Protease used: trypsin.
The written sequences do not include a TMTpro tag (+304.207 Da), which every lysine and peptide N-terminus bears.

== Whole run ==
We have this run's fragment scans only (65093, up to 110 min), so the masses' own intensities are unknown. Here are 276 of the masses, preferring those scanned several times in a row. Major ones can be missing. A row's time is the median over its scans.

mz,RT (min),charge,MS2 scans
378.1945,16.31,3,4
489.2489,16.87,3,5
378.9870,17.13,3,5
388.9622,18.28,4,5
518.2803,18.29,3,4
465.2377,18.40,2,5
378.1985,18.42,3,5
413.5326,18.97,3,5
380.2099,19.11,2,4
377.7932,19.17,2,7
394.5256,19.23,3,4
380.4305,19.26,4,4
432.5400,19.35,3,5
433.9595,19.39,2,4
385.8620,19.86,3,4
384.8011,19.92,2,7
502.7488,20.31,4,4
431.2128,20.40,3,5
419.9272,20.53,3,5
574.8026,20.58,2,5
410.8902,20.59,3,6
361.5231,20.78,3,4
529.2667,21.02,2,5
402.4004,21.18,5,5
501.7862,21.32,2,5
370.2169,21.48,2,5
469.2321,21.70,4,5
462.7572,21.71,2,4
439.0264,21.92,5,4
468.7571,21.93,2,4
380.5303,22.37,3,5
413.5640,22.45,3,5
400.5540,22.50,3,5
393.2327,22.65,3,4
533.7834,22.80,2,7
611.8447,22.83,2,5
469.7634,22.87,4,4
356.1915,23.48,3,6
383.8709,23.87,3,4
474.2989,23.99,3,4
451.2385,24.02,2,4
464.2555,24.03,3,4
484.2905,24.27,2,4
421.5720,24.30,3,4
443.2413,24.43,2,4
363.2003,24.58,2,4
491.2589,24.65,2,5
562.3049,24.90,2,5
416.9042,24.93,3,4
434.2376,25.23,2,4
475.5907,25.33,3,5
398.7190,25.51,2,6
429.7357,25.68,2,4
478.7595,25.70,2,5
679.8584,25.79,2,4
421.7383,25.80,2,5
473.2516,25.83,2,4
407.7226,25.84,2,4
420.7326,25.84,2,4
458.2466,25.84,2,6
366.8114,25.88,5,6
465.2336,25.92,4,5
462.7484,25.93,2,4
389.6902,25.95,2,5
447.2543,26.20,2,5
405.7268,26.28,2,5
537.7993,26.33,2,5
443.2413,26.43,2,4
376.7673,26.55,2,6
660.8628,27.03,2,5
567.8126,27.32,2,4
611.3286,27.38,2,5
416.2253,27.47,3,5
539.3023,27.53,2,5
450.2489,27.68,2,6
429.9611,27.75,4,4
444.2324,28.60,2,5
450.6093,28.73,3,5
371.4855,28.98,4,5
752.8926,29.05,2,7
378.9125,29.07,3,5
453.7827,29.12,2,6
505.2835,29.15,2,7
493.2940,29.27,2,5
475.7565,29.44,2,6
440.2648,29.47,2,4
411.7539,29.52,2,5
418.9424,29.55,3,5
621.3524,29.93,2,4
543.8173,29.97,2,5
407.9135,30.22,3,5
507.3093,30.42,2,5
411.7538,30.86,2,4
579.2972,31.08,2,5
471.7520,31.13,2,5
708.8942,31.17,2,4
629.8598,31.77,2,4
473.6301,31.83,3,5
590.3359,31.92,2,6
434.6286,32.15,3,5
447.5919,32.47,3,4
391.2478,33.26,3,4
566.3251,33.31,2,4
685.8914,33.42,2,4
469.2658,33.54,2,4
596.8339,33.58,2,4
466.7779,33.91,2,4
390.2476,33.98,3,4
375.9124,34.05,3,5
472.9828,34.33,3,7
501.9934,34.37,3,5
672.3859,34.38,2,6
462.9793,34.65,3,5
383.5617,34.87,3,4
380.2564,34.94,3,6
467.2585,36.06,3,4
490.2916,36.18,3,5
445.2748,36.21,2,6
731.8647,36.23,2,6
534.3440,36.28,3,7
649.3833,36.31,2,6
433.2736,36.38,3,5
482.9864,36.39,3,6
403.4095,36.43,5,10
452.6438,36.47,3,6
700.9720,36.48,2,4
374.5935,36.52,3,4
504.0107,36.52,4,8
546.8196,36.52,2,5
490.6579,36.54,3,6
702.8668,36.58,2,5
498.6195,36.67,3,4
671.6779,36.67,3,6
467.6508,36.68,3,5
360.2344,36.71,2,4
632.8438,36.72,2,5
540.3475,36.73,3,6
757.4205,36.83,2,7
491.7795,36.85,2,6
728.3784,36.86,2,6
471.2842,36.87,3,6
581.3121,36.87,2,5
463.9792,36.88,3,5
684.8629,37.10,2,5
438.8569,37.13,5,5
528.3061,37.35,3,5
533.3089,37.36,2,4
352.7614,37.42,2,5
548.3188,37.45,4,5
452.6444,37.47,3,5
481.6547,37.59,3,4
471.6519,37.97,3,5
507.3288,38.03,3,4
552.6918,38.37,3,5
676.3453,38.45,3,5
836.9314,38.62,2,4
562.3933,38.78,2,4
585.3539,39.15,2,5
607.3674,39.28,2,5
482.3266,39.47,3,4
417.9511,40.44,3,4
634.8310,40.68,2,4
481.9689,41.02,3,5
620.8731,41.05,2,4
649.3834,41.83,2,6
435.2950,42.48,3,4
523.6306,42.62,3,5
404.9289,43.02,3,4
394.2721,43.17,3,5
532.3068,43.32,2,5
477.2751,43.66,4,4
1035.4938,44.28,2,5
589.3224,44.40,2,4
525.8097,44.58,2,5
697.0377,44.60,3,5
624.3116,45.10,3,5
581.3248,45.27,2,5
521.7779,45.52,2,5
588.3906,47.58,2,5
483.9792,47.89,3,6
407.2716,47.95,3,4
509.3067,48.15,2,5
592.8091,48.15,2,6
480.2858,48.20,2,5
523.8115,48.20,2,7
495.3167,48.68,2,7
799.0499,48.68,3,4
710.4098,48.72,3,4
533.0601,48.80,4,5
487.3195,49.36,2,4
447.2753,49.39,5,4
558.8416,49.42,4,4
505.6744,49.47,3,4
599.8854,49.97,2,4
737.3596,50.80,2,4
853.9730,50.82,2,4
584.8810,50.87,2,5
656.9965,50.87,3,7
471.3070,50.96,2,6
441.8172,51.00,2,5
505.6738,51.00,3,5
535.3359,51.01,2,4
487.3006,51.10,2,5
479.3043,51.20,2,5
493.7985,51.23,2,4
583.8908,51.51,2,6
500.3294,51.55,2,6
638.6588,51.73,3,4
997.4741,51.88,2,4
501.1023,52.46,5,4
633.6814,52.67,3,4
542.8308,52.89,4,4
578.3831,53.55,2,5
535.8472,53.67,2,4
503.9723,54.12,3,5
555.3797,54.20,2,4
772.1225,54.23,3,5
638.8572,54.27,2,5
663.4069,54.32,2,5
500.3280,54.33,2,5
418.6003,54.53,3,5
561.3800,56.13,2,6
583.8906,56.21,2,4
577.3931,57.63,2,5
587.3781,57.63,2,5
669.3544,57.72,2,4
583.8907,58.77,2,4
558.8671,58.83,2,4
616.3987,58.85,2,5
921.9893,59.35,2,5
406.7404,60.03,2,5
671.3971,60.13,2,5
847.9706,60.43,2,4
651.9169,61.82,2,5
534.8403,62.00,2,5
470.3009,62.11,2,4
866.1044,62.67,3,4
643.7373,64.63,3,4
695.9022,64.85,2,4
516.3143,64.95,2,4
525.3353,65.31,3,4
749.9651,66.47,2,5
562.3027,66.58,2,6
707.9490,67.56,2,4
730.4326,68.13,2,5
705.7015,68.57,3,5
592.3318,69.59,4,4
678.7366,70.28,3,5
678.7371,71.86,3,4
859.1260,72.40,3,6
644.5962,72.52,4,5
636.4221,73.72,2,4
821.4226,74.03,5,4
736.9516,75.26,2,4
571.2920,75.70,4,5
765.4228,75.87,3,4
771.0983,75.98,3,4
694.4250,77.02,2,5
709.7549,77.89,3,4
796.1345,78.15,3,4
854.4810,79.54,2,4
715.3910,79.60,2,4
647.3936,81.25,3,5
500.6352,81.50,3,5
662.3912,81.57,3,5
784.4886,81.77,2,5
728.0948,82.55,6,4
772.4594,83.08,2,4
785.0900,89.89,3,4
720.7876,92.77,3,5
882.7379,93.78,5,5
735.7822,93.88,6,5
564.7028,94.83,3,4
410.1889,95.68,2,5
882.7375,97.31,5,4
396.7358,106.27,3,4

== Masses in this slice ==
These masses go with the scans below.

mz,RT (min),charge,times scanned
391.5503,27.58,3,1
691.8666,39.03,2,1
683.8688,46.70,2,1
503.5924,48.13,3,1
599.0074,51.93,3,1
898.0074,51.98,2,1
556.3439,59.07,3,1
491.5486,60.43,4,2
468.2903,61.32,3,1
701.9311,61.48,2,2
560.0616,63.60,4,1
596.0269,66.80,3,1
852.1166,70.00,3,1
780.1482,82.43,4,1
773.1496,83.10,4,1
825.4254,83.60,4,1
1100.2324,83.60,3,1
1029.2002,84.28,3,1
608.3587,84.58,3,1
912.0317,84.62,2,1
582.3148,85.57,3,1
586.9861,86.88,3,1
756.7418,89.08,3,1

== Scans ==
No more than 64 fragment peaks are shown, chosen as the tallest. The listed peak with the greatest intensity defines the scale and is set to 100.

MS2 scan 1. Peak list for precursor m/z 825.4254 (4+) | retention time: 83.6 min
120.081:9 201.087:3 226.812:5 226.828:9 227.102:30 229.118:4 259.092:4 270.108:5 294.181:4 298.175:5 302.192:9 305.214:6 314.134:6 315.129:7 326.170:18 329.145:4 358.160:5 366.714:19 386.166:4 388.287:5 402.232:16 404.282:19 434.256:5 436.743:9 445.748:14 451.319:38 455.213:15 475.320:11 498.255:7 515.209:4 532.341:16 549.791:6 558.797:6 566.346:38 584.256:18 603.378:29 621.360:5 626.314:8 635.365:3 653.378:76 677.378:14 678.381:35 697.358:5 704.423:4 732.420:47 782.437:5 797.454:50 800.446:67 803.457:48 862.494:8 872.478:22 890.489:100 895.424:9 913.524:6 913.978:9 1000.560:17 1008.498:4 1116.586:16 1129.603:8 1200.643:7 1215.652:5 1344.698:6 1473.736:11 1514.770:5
Fragment annotation:
| m/z | ion |
|---|---|
| 120.081 | imm F |
| 201.087 | internal-AE |
| 227.102 | internal-PE |
| 229.118 | internal-EV |
| 259.092 | internal-EE |
| 305.214 | tag ion |
| 314.134 | internal-SPE |
| 315.129 | internal-GEQ |
| 326.170 | internal-PEV |
| 329.145 | internal-EQA |
| 358.160 | internal-EVE |
| 386.166 | internal-GEQA |
| 404.282 | b1 |
| 451.319 | y1 |
| 455.213 | internal-PEVE |
| 475.320 | b2 |
| 498.255 | internal-PTIGE |
| 532.341 | b3 |
| 566.346 | y2 |
| 584.256 | internal-PEVEE |
| 603.378 | b4 |
| 626.314 | internal-PTIGEQ |
| 635.365 | y3-H2O |
| 653.378 | y3 |
| 704.423 | a5 |
| 732.420 | b5 |
| 782.437 | y4-H2O |
| 800.446 | y4 |
| 803.457 | b6 |
| 862.494 | a7 |
| 872.478 | b7-H2O |
| 890.489 | b7 |
| 913.524 | y5 |
| 1000.560 | y6 |
| 1116.586 | b9 |
| 1129.603 | y7 |
| 1200.643 | y8 |
| 1215.652 | b10 |
| 1344.698 | b11 |
| 1473.736 | b12 |
| 1514.770 | y11 |
Rank 1: VAGAEASPEVEEPTIGEQAESLFSDK
Confidence: 99%

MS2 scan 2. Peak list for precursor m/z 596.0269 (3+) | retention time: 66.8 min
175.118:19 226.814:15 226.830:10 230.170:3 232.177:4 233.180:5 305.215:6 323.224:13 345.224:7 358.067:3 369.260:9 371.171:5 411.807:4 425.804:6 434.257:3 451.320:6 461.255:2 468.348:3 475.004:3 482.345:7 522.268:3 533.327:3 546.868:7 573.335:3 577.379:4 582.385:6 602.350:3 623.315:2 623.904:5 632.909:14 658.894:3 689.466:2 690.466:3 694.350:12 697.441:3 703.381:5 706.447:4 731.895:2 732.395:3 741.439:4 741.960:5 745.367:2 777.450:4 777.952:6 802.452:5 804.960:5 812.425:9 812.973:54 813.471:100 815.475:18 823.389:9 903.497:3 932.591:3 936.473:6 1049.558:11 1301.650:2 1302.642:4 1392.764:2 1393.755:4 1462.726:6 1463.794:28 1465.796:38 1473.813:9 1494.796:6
Fragment annotation:
| m/z | ion |
|---|---|
| 175.118 | y1 |
| 305.215 | tag ion |
| 369.260 | b1(2+) |
| 425.804 | b2(2+) |
| 482.345 | b3(2+) |
| 522.268 | y4 |
| 546.868 | b4(2+) |
| 582.385 | b5(2+) |
| 623.315 | y5 |
| 623.904 | b6-H2O(2+) |
| 632.909 | b6(2+) |
| 694.350 | y6 |
| 697.441 | b7-H2O(2+) |
| 706.447 | b7(2+) |
| 741.960 | b8(2+) |
| 823.389 | y7 |
| 936.473 | y8 |
| 1049.558 | y9 |
Rank 1: KLIEATFAER
Confidence: 99%

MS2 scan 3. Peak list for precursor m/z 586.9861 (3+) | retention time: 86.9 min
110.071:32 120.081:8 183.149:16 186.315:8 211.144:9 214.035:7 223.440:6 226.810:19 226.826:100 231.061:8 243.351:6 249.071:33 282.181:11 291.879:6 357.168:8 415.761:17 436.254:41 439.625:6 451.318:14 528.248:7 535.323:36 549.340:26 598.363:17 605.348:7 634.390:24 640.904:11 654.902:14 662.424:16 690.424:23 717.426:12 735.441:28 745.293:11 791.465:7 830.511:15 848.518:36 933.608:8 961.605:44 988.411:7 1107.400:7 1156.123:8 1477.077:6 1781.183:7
Fragment annotation:
| m/z | ion |
|---|---|
| 110.071 | imm H |
| 183.149 | internal-PI-CO |
| 211.144 | internal-PI |
| 231.061 | y2-H2O |
| 249.071 | y2 |
| 282.181 | internal-PIA |
| 436.254 | b1 |
| 528.248 | internal-PIAMD |
| 535.323 | b2 |
| 598.363 | b8(2+) |
| 634.390 | b3 |
| 654.902 | b9(2+) |
| 690.424 | b10(2+) |
| 717.426 | b4-H2O |
| 735.441 | b4 |
| 830.511 | b5-H2O |
| 848.518 | b5 |
| 933.608 | a6 |
| 961.605 | b6 |
Rank 1: MVVTLIHPIAMDD
Confidence: 99%

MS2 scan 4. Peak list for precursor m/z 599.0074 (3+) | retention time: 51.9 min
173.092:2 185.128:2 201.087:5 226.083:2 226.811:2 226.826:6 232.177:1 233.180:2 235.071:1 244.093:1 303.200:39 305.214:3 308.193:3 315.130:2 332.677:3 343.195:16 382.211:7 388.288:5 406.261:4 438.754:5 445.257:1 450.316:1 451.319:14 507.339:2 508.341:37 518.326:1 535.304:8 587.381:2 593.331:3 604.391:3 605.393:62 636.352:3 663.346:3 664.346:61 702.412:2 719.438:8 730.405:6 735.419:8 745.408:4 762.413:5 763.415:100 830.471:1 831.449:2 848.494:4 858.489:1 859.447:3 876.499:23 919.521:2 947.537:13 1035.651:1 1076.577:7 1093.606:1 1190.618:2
Fragment annotation:
| m/z | ion |
|---|---|
| 173.092 | internal-AE-CO |
| 185.128 | internal-IA |
| 201.087 | internal-AE |
| 226.083 | internal-EN-H2O |
| 244.093 | internal-EN |
| 303.200 | y3(2+) |
| 305.214 | tag ion |
| 315.130 | internal-AEN |
| 406.261 | b1 |
| 451.319 | y1 |
| 508.341 | y2 |
| 535.304 | b2 |
| 587.381 | y3-H2O |
| 593.331 | precursor-NH3(3+) |
| 605.393 | y3 |
| 636.352 | a3 |
| 664.346 | b3 |
| 702.412 | y4-NH3 |
| 719.438 | y4 |
| 735.419 | a4 |
| 745.408 | b4-H2O |
| 763.415 | b4 |
| 830.471 | y5-H2O |
| 831.449 | y5-NH3 |
| 858.489 | b5-H2O |
| 876.499 | b5 |
| 919.521 | y6 |
| 947.537 | b6 |
| 1076.577 | b7 |
| 1190.618 | b8 |
Rank 1: TEEVIAENPGK
Confidence: 99%

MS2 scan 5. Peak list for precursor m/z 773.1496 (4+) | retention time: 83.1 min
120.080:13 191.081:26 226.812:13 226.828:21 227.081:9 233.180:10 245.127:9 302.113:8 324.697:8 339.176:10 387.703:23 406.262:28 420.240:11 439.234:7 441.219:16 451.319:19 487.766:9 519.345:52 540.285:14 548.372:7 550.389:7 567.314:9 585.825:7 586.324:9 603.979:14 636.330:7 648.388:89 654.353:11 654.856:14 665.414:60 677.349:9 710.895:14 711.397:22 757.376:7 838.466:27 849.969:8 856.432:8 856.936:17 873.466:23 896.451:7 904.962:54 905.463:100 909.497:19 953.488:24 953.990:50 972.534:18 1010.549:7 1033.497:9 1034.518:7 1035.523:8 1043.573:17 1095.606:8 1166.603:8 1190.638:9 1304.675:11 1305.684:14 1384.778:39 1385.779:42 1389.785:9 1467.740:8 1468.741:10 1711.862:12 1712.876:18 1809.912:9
Fragment annotation:
| m/z | ion |
|---|---|
| 120.080 | imm F |
| 245.127 | internal-PF |
| 339.176 | y5(2+) |
| 387.703 | y6(2+) |
| 406.262 | b1 |
| 439.234 | internal-PPPF |
| 441.219 | y3 |
| 519.345 | b2 |
| 540.285 | y4 |
| 648.388 | b3 |
| 677.349 | y5 |
| 757.376 | y6-NH3 |
| 838.466 | b4 |
| 856.432 | y14(2+) |
| 873.466 | y7 |
| 896.451 | y15-NH3(2+) |
| 904.962 | y15(2+) |
| 905.463 | y15(2+) 13C |
| 909.497 | b5 |
| 953.488 | y16(2+) |
| 953.990 | y16(2+) 13C |
| 972.534 | y8 |
| 1010.549 | b6 |
| 1043.573 | y9 |
| 1166.603 | b8-H2O |
| 1190.638 | y10 |
| 1304.675 | y11 |
| 1305.684 | y11 13C |
| 1467.740 | y12 |
| 1468.741 | y12 13C |
| 1711.862 | y14 |
| 1712.876 | y14 13C |
Rank 1: TLEW[+3.9949]ATSSPPPFYNFAVVPHVHER
Confidence: 90%

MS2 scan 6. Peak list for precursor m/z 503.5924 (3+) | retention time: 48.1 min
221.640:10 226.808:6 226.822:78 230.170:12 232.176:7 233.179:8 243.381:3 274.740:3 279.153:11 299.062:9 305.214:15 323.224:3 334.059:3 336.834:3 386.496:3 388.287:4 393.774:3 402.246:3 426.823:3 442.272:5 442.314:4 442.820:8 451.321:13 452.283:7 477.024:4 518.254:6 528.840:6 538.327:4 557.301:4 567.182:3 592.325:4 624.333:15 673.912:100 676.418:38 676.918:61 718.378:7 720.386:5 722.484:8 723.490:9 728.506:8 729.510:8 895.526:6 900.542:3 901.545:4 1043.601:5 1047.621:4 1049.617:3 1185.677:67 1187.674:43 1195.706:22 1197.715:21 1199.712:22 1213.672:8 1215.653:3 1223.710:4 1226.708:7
Fragment annotation:
| m/z | ion |
|---|---|
| 221.640 | b1(2+) |
| 279.153 | b2(2+) |
| 305.214 | tag ion |
| 442.272 | b1 |
| 518.254 | y4 |
| 557.301 | b2 |
| 718.378 | y6 |
Rank 1: HDFSSIDVER
Confidence: 85%
Other candidates: something else (prob. 15%)

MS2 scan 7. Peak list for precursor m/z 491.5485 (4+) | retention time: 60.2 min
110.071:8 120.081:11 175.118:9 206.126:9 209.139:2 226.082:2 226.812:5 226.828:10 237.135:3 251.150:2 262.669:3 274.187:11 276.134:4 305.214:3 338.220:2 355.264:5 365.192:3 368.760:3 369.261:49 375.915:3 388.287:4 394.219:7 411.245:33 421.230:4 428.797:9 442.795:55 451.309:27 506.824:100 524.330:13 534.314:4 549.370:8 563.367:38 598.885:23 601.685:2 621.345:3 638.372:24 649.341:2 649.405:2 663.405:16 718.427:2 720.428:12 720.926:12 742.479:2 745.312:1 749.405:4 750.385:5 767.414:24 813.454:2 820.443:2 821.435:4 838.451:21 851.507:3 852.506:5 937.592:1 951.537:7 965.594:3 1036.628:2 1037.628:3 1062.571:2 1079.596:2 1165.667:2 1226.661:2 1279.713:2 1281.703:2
Fragment annotation:
| m/z | ion |
|---|---|
| 110.071 | imm H |
| 120.081 | imm F |
| 175.118 | y1 |
| 206.126 | y3(2+) |
| 209.139 | internal-HV-CO |
| 237.135 | internal-HV |
| 251.150 | internal-IH |
| 262.669 | y4(2+) |
| 274.187 | y2 |
| 276.134 | internal-FQ |
| 305.214 | tag ion |
| 365.192 | internal-NIH |
| 369.261 | b1(2+) |
| 394.219 | y3-NH3 |
| 411.245 | y3 |
| 442.795 | b2(2+) |
| 506.824 | b3(2+) |
| 524.330 | y4 |
| 563.367 | b4(2+) |
| 598.885 | b5(2+) |
| 621.345 | y5-NH3 |
| 638.372 | y5 |
| 663.405 | b6(2+) |
| 720.428 | b7(2+) |
| 720.926 | b7(2+) 13C |
| 749.405 | y6-H2O |
| 750.385 | y6-NH3 |
| 767.414 | y6 |
| 820.443 | y7-H2O |
| 838.451 | y7 |
| 951.537 | y8 |
| 1062.571 | y9-NH3 |
| 1079.596 | y9 |
| 1226.661 | y10 |
Rank 1: KFQLAENIHVR
Confidence: 99%

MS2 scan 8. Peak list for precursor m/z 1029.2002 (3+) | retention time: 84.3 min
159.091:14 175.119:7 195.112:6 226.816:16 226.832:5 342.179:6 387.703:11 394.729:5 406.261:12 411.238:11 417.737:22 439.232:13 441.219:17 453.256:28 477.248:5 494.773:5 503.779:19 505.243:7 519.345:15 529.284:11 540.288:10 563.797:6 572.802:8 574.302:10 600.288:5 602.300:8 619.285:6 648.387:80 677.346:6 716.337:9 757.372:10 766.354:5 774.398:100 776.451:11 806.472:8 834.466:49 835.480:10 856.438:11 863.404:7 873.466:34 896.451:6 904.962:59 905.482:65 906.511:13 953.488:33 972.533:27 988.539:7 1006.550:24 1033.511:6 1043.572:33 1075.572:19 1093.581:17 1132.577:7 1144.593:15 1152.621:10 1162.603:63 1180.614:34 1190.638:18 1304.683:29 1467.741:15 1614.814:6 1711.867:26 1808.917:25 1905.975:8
Relative to scan 5, this peptide measures about 3.99 Da lighter. Recurring here: that scan's y9, y10, y11, y12, y14, y14(2+), y15(2+) and y16(2+). Moved by the same mass: scan 5's b4 to 834.466, b6 to 1006.550.
Fragment annotation:
| m/z | ion |
|---|---|
| 159.091 | imm W |
| 175.119 | y1 |
| 195.112 | internal-PP |
| 342.179 | internal-PPF |
| 387.703 | y6(2+) |
| 406.261 | b1 |
| 439.232 | internal-PPPF |
| 441.219 | y3 |
| 505.243 | internal-PPFY |
| 519.345 | b2 |
| 540.288 | y4 |
| 600.288 | internal-PHVHE |
| 619.285 | internal-PPFYN |
| 648.387 | b3 |
| 677.346 | y5 |
| 716.337 | internal-PPPFYN |
| 757.372 | y6-NH3 |
| 766.354 | internal-PPFYNF |
| 774.398 | y6 |
| 806.472 | a4 |
| 834.466 | b4 |
| 856.438 | y14(2+) |
| 873.466 | y7 |
| 896.451 | y15-NH3(2+) |
| 904.962 | y15(2+) |
| 953.488 | y16(2+) |
| 972.533 | y8 |
| 988.539 | b6-H2O |
| 1006.550 | b6 |
| 1043.572 | y9 |
| 1075.572 | b7-H2O |
| 1093.581 | b7 |
| 1152.621 | a8 |
| 1162.603 | b8-H2O |
| 1180.614 | b8 |
| 1190.638 | y10 |
| 1304.683 | y11 |
| 1467.741 | y12 |
| 1614.814 | y13 |
| 1711.867 | y14 |
| 1808.917 | y15 |
| 1905.975 | y16 |
Rank 1: TLEWATSSPPPFYNFAVVPHVHER
Confidence: 99%

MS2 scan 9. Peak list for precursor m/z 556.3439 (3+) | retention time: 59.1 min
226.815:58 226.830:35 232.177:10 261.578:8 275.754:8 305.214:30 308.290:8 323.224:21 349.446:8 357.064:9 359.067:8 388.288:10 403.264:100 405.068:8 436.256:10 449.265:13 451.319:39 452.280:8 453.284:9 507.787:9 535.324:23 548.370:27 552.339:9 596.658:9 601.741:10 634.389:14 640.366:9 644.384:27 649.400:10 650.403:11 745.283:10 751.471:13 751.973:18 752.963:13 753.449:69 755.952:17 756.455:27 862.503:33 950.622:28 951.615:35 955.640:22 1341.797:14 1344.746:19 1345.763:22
Fragment annotation:
| m/z | ion |
|---|---|
| 305.214 | tag ion |
| 403.264 | y4(2+) |
| 436.256 | b1 |
| 451.319 | y1 |
| 535.324 | b2 |
| 548.370 | y2 |
| 634.389 | b3 |
| 862.503 | b5 |
Rank 1: MVVIDTRPK
Confidence: 99%

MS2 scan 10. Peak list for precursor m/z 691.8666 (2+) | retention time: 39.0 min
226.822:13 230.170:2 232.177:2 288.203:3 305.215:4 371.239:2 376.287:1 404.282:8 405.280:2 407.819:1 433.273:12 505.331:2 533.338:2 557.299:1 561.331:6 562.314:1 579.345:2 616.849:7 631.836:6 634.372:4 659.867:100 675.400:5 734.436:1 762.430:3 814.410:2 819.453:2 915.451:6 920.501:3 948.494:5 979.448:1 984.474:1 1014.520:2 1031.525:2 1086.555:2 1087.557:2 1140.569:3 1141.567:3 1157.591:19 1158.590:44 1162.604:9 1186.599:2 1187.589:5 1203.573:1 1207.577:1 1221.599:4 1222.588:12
Fragment annotation:
| m/z | ion |
|---|---|
| 288.203 | y2 |
| 305.215 | tag ion |
| 371.239 | y3-CH4SO |
| 376.287 | a1 |
| 404.282 | b1 |
| 505.331 | b2 |
| 557.299 | y5-CH4SO |
| 634.372 | b3 |
| 659.867 | precursor-CH4SO(2+) |
| 734.436 | a4 |
| 762.430 | b4 |
| 814.410 | y7-CH4SO |
| 819.453 | b5 |
| 915.451 | y8-CH4SO |
| 920.501 | a6 |
| 948.494 | b6 |
| 979.448 | y8 |
| 1031.525 | b7-CH4SO |
Rank 1: VTEQGEM[+15.9949]IR
Confidence: 90%

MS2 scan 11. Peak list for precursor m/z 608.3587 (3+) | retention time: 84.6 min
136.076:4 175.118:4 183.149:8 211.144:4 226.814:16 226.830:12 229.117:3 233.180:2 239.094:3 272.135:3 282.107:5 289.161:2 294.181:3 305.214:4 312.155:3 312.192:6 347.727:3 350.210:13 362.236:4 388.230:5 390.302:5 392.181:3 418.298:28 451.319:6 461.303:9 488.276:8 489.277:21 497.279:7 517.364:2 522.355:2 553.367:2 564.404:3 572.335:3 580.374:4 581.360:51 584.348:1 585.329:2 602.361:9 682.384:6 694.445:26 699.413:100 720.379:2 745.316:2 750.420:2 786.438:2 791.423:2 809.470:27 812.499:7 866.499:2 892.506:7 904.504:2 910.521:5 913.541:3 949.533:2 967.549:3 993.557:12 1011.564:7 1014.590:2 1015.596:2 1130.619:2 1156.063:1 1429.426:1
Fragment annotation:
| m/z | ion |
|---|---|
| 136.076 | imm Y |
| 175.118 | y1 |
| 183.149 | internal-LP-CO |
| 211.144 | internal-LP |
| 229.117 | internal-LD |
| 272.135 | y2-NH3 |
| 289.161 | y2 |
| 294.181 | internal-TLP-H2O |
| 305.214 | tag ion |
| 312.192 | internal-TLP |
| 350.210 | y6(2+) |
| 388.230 | y3 |
| 390.302 | a1 |
| 392.181 | internal-YLD |
| 418.298 | b1 |
| 489.277 | y4 |
| 553.367 | a2 |
| 581.360 | b2 |
| 584.348 | y5-H2O |
| 585.329 | y5-NH3 |
| 602.361 | y5 |
| 682.384 | y6-NH3 |
| 694.445 | b3 |
| 699.413 | y6 |
| 809.470 | b4 |
| 812.499 | y7 |
| 892.506 | b5-H2O |
| 910.521 | b5 |
| 913.541 | y8 |
| 993.557 | b6-H2O |
| 1011.564 | b6 |
| 1014.590 | y9 |
| 1015.596 | y9 13C |
Rank 1: LYLDTTLPLTVNR
Confidence: 99%

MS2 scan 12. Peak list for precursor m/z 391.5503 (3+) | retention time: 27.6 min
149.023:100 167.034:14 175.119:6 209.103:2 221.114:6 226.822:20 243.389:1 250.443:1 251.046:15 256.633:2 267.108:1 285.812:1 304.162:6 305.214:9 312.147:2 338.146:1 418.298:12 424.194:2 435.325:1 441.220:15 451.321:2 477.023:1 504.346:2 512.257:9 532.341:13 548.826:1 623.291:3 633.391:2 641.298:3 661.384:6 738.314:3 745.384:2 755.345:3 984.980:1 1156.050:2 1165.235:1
Fragment annotation:
| m/z | ion |
|---|---|
| 175.119 | y1 |
| 221.114 | y3(2+) |
| 256.633 | y4(2+) |
| 304.162 | y2 |
| 305.214 | tag ion |
| 312.147 | y5-H2O(2+) |
| 338.146 | internal-EAH |
| 418.298 | b1 |
| 424.194 | y3-NH3 |
| 441.220 | y3 |
| 504.346 | a2 |
| 512.257 | y4 |
| 532.341 | b2 |
| 623.291 | y5-H2O |
| 633.391 | a3 |
| 641.298 | y5 |
| 661.384 | b3 |
| 738.314 | y6-NH3 |
| 755.345 | y6 |
Rank 1: LNEAHER
Confidence: 99%

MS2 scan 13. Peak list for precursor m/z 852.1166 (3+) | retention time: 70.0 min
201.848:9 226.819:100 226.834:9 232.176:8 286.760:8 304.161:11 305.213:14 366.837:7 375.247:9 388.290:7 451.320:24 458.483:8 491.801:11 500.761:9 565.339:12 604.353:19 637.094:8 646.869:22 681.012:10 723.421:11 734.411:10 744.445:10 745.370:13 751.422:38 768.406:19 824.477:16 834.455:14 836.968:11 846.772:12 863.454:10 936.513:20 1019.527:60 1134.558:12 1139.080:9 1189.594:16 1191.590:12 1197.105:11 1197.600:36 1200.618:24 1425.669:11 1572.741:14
Fragment annotation:
| m/z | ion |
|---|---|
| 305.213 | tag ion |
| 491.801 | b3(2+) |
| 565.339 | b4(2+) |
| 646.869 | b5(2+) |
| 768.406 | b7(2+) |
| 1019.527 | y9 |
| 1134.558 | y10 |
| 1425.669 | y12 |
| 1572.741 | y13 |
Rank 1: MKNFYQDGPQLSNTFR
Confidence: 85%
Other candidates: something else (prob. 15%)

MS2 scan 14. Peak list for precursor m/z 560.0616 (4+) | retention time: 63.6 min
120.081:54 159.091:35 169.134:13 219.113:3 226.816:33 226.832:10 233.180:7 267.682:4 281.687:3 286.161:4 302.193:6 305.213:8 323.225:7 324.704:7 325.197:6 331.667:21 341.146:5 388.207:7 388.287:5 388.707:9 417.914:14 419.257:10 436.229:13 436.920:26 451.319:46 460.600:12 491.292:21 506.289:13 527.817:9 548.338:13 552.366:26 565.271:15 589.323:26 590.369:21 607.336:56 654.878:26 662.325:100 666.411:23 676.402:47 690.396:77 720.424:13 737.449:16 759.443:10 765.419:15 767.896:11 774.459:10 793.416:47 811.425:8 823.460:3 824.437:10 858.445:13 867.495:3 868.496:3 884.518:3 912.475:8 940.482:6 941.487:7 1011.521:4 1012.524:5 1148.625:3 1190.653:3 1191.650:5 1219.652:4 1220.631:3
Fragment annotation:
| m/z | ion |
|---|---|
| 120.081 | imm F |
| 159.091 | imm W |
| 305.213 | tag ion |
| 331.667 | y5(2+) |
| 341.146 | internal-PEN |
| 417.914 | b8(3+) |
| 436.229 | y3 |
| 436.920 | b9(3+) |
| 460.600 | b10(3+) |
| 491.292 | b1 |
| 565.271 | y4 |
| 654.878 | b9(2+) |
| 662.325 | y5 |
| 690.396 | b10(2+) |
| 767.896 | y14(2+) |
| 824.437 | y15(2+) |
| 858.445 | y7 |
Rank 1: WVLASRPHGAPVPENFR
Confidence: 99%

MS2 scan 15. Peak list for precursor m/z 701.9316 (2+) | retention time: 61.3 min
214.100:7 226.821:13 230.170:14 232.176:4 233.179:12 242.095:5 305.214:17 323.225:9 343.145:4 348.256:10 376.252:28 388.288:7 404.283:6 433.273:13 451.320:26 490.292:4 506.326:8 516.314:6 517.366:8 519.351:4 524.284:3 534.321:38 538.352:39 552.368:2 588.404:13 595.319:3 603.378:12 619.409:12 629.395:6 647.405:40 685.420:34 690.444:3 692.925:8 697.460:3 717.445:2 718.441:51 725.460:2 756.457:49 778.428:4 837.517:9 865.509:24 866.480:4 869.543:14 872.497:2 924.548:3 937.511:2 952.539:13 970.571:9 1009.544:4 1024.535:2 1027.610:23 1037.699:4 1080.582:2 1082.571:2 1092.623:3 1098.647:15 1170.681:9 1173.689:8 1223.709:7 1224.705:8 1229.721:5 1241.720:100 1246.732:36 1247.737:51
Fragment annotation:
| m/z | ion |
|---|---|
| 305.214 | tag ion |
| 348.256 | a1 |
| 376.252 | b1 |
| 433.273 | b2 |
| 451.320 | y1 |
| 506.326 | a3 |
| 516.314 | b3-H2O |
| 534.321 | b3 |
| 538.352 | y2 |
| 619.409 | a4 |
| 629.395 | b4-H2O |
| 647.405 | b4 |
| 685.420 | y3 |
| 690.444 | a5 |
| 692.925 | precursor-H2O(2+) |
| 718.441 | b5 |
| 756.457 | y4 |
| 837.517 | a6 |
| 865.509 | b6 |
| 869.543 | y5 |
| 924.548 | a7 |
| 952.539 | b7 |
| 1027.610 | y7 |
Rank 1: AGTIAFSK
Confidence: 99%

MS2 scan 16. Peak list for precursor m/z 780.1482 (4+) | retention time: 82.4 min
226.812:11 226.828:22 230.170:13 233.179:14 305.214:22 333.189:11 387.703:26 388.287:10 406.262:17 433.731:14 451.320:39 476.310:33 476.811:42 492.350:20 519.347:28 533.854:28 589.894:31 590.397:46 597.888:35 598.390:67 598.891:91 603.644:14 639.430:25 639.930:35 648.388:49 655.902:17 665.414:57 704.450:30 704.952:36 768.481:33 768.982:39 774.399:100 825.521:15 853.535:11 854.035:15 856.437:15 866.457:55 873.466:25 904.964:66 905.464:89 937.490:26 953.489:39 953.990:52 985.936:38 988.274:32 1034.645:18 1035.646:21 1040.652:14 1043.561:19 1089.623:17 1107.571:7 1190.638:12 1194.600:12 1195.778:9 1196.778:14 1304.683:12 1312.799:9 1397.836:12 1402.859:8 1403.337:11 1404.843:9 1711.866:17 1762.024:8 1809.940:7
Relative to scan 8, this peptide measures about 31.98 Da heavier. Shared peaks include that scan's y6(2+), y7, y10, y11, y14, y14(2+), y15(2+) and y16(2+). Moved by the same mass: that scan's b4 to 866.457.
Fragment annotation:
| m/z | ion |
|---|---|
| 305.214 | tag ion |
| 387.703 | y6(2+) |
| 406.262 | b1 |
| 519.347 | b2 |
| 603.644 | y15(3+) |
| 648.388 | b3 |
| 774.399 | y6 |
| 856.437 | y14(2+) |
| 866.457 | b4 |
| 873.466 | y7 |
| 904.964 | y15(2+) |
| 905.464 | y15(2+) 13C |
| 937.490 | b5 |
| 953.489 | y16(2+) |
| 953.990 | y16(2+) 13C |
| 1107.571 | b7-H2O |
| 1190.638 | y10 |
| 1194.600 | b8-H2O |
| 1304.683 | y11 |
| 1711.866 | y14 |
Rank 1: TLEW[+31.9898]ATSSPPPFYNFAVVPHVHER
Confidence: 90%

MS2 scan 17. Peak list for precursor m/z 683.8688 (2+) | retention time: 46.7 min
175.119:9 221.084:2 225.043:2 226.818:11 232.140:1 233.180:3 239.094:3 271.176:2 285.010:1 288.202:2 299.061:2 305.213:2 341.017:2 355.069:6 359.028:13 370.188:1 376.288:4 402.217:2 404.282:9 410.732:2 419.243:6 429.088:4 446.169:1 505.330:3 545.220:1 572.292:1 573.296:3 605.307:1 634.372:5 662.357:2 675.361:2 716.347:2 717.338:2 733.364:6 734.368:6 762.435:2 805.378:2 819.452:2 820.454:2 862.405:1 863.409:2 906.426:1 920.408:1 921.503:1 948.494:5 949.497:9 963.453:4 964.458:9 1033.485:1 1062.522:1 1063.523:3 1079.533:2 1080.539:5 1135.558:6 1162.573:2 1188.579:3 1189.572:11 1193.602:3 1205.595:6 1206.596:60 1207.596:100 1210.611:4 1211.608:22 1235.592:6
Compared with scan 10, this peptide measures about 16.00 Da lighter. The peaks in common include scan 10's b1, b2, b3, b4, b5, b6 and y2. Shifted by that mass: scan 10's y8 to 963.453.
Fragment annotation:
| m/z | ion |
|---|---|
| 175.119 | y1 |
| 271.176 | y2-NH3 |
| 288.202 | y2 |
| 305.213 | tag ion |
| 376.288 | a1 |
| 402.217 | y3-NH3 |
| 404.282 | b1 |
| 419.243 | y3 |
| 505.330 | b2 |
| 605.307 | y5 |
| 634.372 | b3 |
| 675.361 | precursor-NH3(2+) |
| 733.364 | y6 |
| 762.435 | b4 |
| 819.452 | b5 |
| 862.405 | y7 |
| 948.494 | b6 |
| 963.453 | y8 |
| 1079.533 | b7 |
Rank 1: VTEQGEMIR
Confidence: 99%

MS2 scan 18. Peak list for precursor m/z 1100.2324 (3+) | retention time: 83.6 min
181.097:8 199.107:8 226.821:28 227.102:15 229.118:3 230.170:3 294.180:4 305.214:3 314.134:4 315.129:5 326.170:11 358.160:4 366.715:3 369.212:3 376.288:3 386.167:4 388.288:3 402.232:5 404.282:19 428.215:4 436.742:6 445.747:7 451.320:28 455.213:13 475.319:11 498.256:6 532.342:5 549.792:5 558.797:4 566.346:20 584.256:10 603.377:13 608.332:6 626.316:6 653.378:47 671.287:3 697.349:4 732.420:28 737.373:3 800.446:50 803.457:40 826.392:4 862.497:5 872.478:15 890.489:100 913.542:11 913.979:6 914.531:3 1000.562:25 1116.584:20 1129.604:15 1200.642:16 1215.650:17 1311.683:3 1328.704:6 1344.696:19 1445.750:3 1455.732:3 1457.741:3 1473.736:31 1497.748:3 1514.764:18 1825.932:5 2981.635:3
The same neutral mass as scan 1, in a different charge state and at about the same time. Recurring here: scan 1's y1, y2, y3, y4, y6, y7, y8 and y11.
Fragment annotation:
| m/z | ion |
|---|---|
| 181.097 | internal-PT-H2O |
| 199.107 | internal-PT |
| 227.102 | internal-PE |
| 229.118 | internal-EV |
| 305.214 | tag ion |
| 314.134 | internal-SPE |
| 315.129 | internal-GEQ |
| 326.170 | internal-PEV |
| 358.160 | internal-EVE |
| 369.212 | internal-PTIG |
| 376.288 | a1 |
| 386.167 | internal-GEQA |
| 404.282 | b1 |
| 428.215 | internal-IGEQ |
| 451.320 | y1 |
| 455.213 | internal-PEVE |
| 475.319 | b2 |
| 498.256 | internal-PTIGE |
| 532.342 | b3 |
| 566.346 | y2 |
| 584.256 | internal-PEVEE |
| 603.377 | b4 |
| 626.316 | internal-PTIGEQ |
| 653.378 | y3 |
| 732.420 | b5 |
| 800.446 | y4 |
| 803.457 | b6 |
| 862.497 | a7 |
| 872.478 | b7-H2O |
| 890.489 | b7 |
| 1000.562 | y6 |
| 1116.584 | b9 |
| 1129.604 | y7 |
| 1200.642 | y8 |
| 1215.650 | b10 |
| 1311.683 | y9-NH3 |
| 1328.704 | y9 |
| 1344.696 | b11 |
| 1445.750 | a12 |
| 1455.732 | b12-H2O |
| 1457.741 | y10 |
| 1473.736 | b12 |
| 1497.748 | y11-NH3 |
| 1514.764 | y11 |
| 1825.932 | y14 |
Rank 1: VAGAEASPEVEEPTIGEQAESLFSDK
Confidence: 99%

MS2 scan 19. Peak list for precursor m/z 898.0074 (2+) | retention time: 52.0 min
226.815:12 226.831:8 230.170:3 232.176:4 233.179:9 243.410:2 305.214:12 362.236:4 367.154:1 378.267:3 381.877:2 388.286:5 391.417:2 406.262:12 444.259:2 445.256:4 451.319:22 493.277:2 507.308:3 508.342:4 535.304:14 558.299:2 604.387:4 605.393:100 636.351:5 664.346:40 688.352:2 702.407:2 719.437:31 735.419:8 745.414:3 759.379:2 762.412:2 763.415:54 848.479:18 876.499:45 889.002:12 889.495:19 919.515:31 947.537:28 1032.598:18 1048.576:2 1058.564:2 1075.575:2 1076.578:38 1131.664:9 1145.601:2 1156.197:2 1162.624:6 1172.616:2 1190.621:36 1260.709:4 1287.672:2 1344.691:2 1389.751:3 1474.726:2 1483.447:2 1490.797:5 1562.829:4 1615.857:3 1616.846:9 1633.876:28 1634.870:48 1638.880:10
Same neutral mass as scan 4, at another charge and at about the same time. Shared peaks include scan 4's b6, b7, b8, y1, y2, y3, y4 and y6.
Fragment annotation:
| m/z | ion |
|---|---|
| 305.214 | tag ion |
| 378.267 | a1 |
| 406.262 | b1 |
| 451.319 | y1 |
| 507.308 | a2 |
| 508.342 | y2 |
| 535.304 | b2 |
| 605.393 | y3 |
| 636.351 | a3 |
| 664.346 | b3 |
| 702.407 | y4-NH3 |
| 719.437 | y4 |
| 735.419 | a4 |
| 763.415 | b4 |
| 848.479 | y5 |
| 876.499 | b5 |
| 889.002 | precursor-H2O(2+) |
| 889.495 | precursor-NH3(2+) |
| 919.515 | y6 |
| 947.537 | b6 |
| 1032.598 | y7 |
| 1048.576 | a7 |
| 1058.564 | b7-H2O |
| 1076.578 | b7 |
| 1131.664 | y8 |
| 1162.624 | a8 |
| 1172.616 | b8-H2O |
| 1190.621 | b8 |
| 1260.709 | y9 |
| 1287.672 | b9 |
| 1344.691 | b10 |
| 1389.751 | y10 |
Rank 1: TEEVIAENPGK
Confidence: 99%

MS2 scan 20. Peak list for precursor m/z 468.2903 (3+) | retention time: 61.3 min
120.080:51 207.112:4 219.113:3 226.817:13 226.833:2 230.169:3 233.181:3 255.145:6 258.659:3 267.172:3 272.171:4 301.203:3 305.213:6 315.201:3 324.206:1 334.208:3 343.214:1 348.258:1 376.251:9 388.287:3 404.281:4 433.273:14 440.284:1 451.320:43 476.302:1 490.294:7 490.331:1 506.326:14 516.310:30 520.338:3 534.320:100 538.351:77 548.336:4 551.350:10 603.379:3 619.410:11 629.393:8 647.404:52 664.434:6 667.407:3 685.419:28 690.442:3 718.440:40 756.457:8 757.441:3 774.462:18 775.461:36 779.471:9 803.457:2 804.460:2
The same neutral mass as scan 15, in a different charge state and at about the same time. The peaks in common include that scan's b2, b3, b4, b5, y1, y2, y3 and y4.
Fragment annotation:
| m/z | ion |
|---|---|
| 120.080 | imm F |
| 219.113 | internal-AF |
| 305.213 | tag ion |
| 334.208 | y3-H2O(2+) |
| 343.214 | y3(2+) |
| 348.258 | a1 |
| 376.251 | b1 |
| 433.273 | b2 |
| 451.320 | y1 |
| 506.326 | a3 |
| 516.310 | b3-H2O |
| 520.338 | y2-H2O |
| 534.320 | b3 |
| 538.351 | y2 |
| 619.410 | a4 |
| 629.393 | b4-H2O |
| 647.404 | b4 |
| 667.407 | y3-H2O |
| 685.419 | y3 |
| 690.442 | a5 |
| 718.440 | b5 |
| 756.457 | y4 |
Rank 1: AGTIAFSK
Confidence: 99%

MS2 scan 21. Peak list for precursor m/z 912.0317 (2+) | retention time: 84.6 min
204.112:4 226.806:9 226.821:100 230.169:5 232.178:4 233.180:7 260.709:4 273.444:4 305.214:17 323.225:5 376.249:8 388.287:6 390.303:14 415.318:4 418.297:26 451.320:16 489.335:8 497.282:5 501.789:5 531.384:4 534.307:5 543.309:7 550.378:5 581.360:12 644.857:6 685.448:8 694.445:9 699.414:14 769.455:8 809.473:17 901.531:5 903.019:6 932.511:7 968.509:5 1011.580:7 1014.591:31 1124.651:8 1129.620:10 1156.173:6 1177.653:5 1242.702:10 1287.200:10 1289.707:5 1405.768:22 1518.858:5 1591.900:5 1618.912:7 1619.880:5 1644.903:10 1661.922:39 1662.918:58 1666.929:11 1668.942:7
The same neutral mass as scan 11, in a different charge state and at about the same time. Shared peaks include that scan's b1, b2, b3, b4, y6 and y9.
Fragment annotation:
| m/z | ion |
|---|---|
| 305.214 | tag ion |
| 390.303 | a1 |
| 418.297 | b1 |
| 581.360 | b2 |
| 694.445 | b3 |
| 699.414 | y6 |
| 809.473 | b4 |
| 903.019 | precursor-H2O(2+) |
| 1014.591 | y9 |
| 1124.651 | b7 |
| 1129.620 | y10 |
| 1242.702 | y11 |
| 1405.768 | y12 |
Rank 1: LYLDTTLPLTVNR
Confidence: 99%

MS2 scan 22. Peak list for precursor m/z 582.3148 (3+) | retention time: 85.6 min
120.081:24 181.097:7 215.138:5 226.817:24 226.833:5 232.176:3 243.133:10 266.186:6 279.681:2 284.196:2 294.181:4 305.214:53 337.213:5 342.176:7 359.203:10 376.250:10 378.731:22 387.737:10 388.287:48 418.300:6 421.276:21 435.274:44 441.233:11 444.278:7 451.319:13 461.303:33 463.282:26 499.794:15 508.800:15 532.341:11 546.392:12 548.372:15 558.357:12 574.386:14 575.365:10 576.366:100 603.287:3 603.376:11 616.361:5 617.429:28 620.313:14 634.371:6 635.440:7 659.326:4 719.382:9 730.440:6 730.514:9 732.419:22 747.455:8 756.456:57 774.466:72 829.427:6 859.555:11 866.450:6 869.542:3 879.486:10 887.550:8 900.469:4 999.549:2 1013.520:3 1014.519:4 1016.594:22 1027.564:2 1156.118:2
Fragment annotation:
| m/z | ion |
|---|---|
| 120.081 | imm F |
| 305.214 | tag ion |
| 342.176 | y3-NH3 |
| 359.203 | y3 |
| 418.300 | b1 |
| 532.341 | b2 |
| 603.287 | y5-NH3 |
| 603.376 | b3 |
| 620.313 | y5 |
| 719.382 | y6 |
| 732.419 | b4 |
| 866.450 | y7 |
| 879.486 | b5 |
| 1013.520 | y8 |
Rank 1: INAEFFVNFPSR
Confidence: 90%

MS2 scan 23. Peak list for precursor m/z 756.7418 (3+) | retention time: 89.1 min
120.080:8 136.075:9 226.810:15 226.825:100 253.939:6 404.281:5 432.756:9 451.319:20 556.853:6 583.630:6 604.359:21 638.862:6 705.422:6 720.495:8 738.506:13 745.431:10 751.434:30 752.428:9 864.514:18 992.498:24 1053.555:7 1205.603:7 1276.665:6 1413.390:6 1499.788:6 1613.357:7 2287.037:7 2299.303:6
Fragment annotation:
| m/z | ion |
|---|---|
| 120.080 | imm F |
| 604.359 | b3 |
| 751.434 | b4 |
| 864.514 | b5 |
| 992.498 | y9 |
| 1205.603 | y11 |
| 1276.665 | y12 |
| 1499.788 | y14-H2O |
Rank 1: IADFLQANVSELQSVSSR
Confidence: 90%

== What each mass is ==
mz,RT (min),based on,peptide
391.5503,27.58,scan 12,LNEAHER
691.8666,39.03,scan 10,VTEQGEM[+15.9949]IR
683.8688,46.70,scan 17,VTEQGEMIR
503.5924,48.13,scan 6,HDFSSIDVER
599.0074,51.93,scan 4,TEEVIAENPGK
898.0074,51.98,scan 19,TEEVIAENPGK
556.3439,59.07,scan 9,MVVIDTRPK
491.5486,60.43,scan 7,KFQLAENIHVR
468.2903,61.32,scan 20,AGTIAFSK
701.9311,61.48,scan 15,AGTIAFSK
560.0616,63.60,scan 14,WVLASRPHGAPVPENFR
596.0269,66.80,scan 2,KLIEATFAER
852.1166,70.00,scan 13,MKNFYQDGPQLSNTFR
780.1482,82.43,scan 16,TLEW[+31.9898]ATSSPPPFYNFAVVPHVHER
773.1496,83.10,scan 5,TLEW[+3.9949]ATSSPPPFYNFAVVPHVHER
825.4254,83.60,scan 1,VAGAEASPEVEEPTIGEQAESLFSDK
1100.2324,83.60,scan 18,VAGAEASPEVEEPTIGEQAESLFSDK
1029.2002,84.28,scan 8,TLEWATSSPPPFYNFAVVPHVHER
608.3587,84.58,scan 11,LYLDTTLPLTVNR
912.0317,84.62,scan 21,LYLDTTLPLTVNR
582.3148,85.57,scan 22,INAEFFVNFPSR
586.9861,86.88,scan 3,MVVTLIHPIAMDD
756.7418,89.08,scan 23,IADFLQANVSELQSVSSR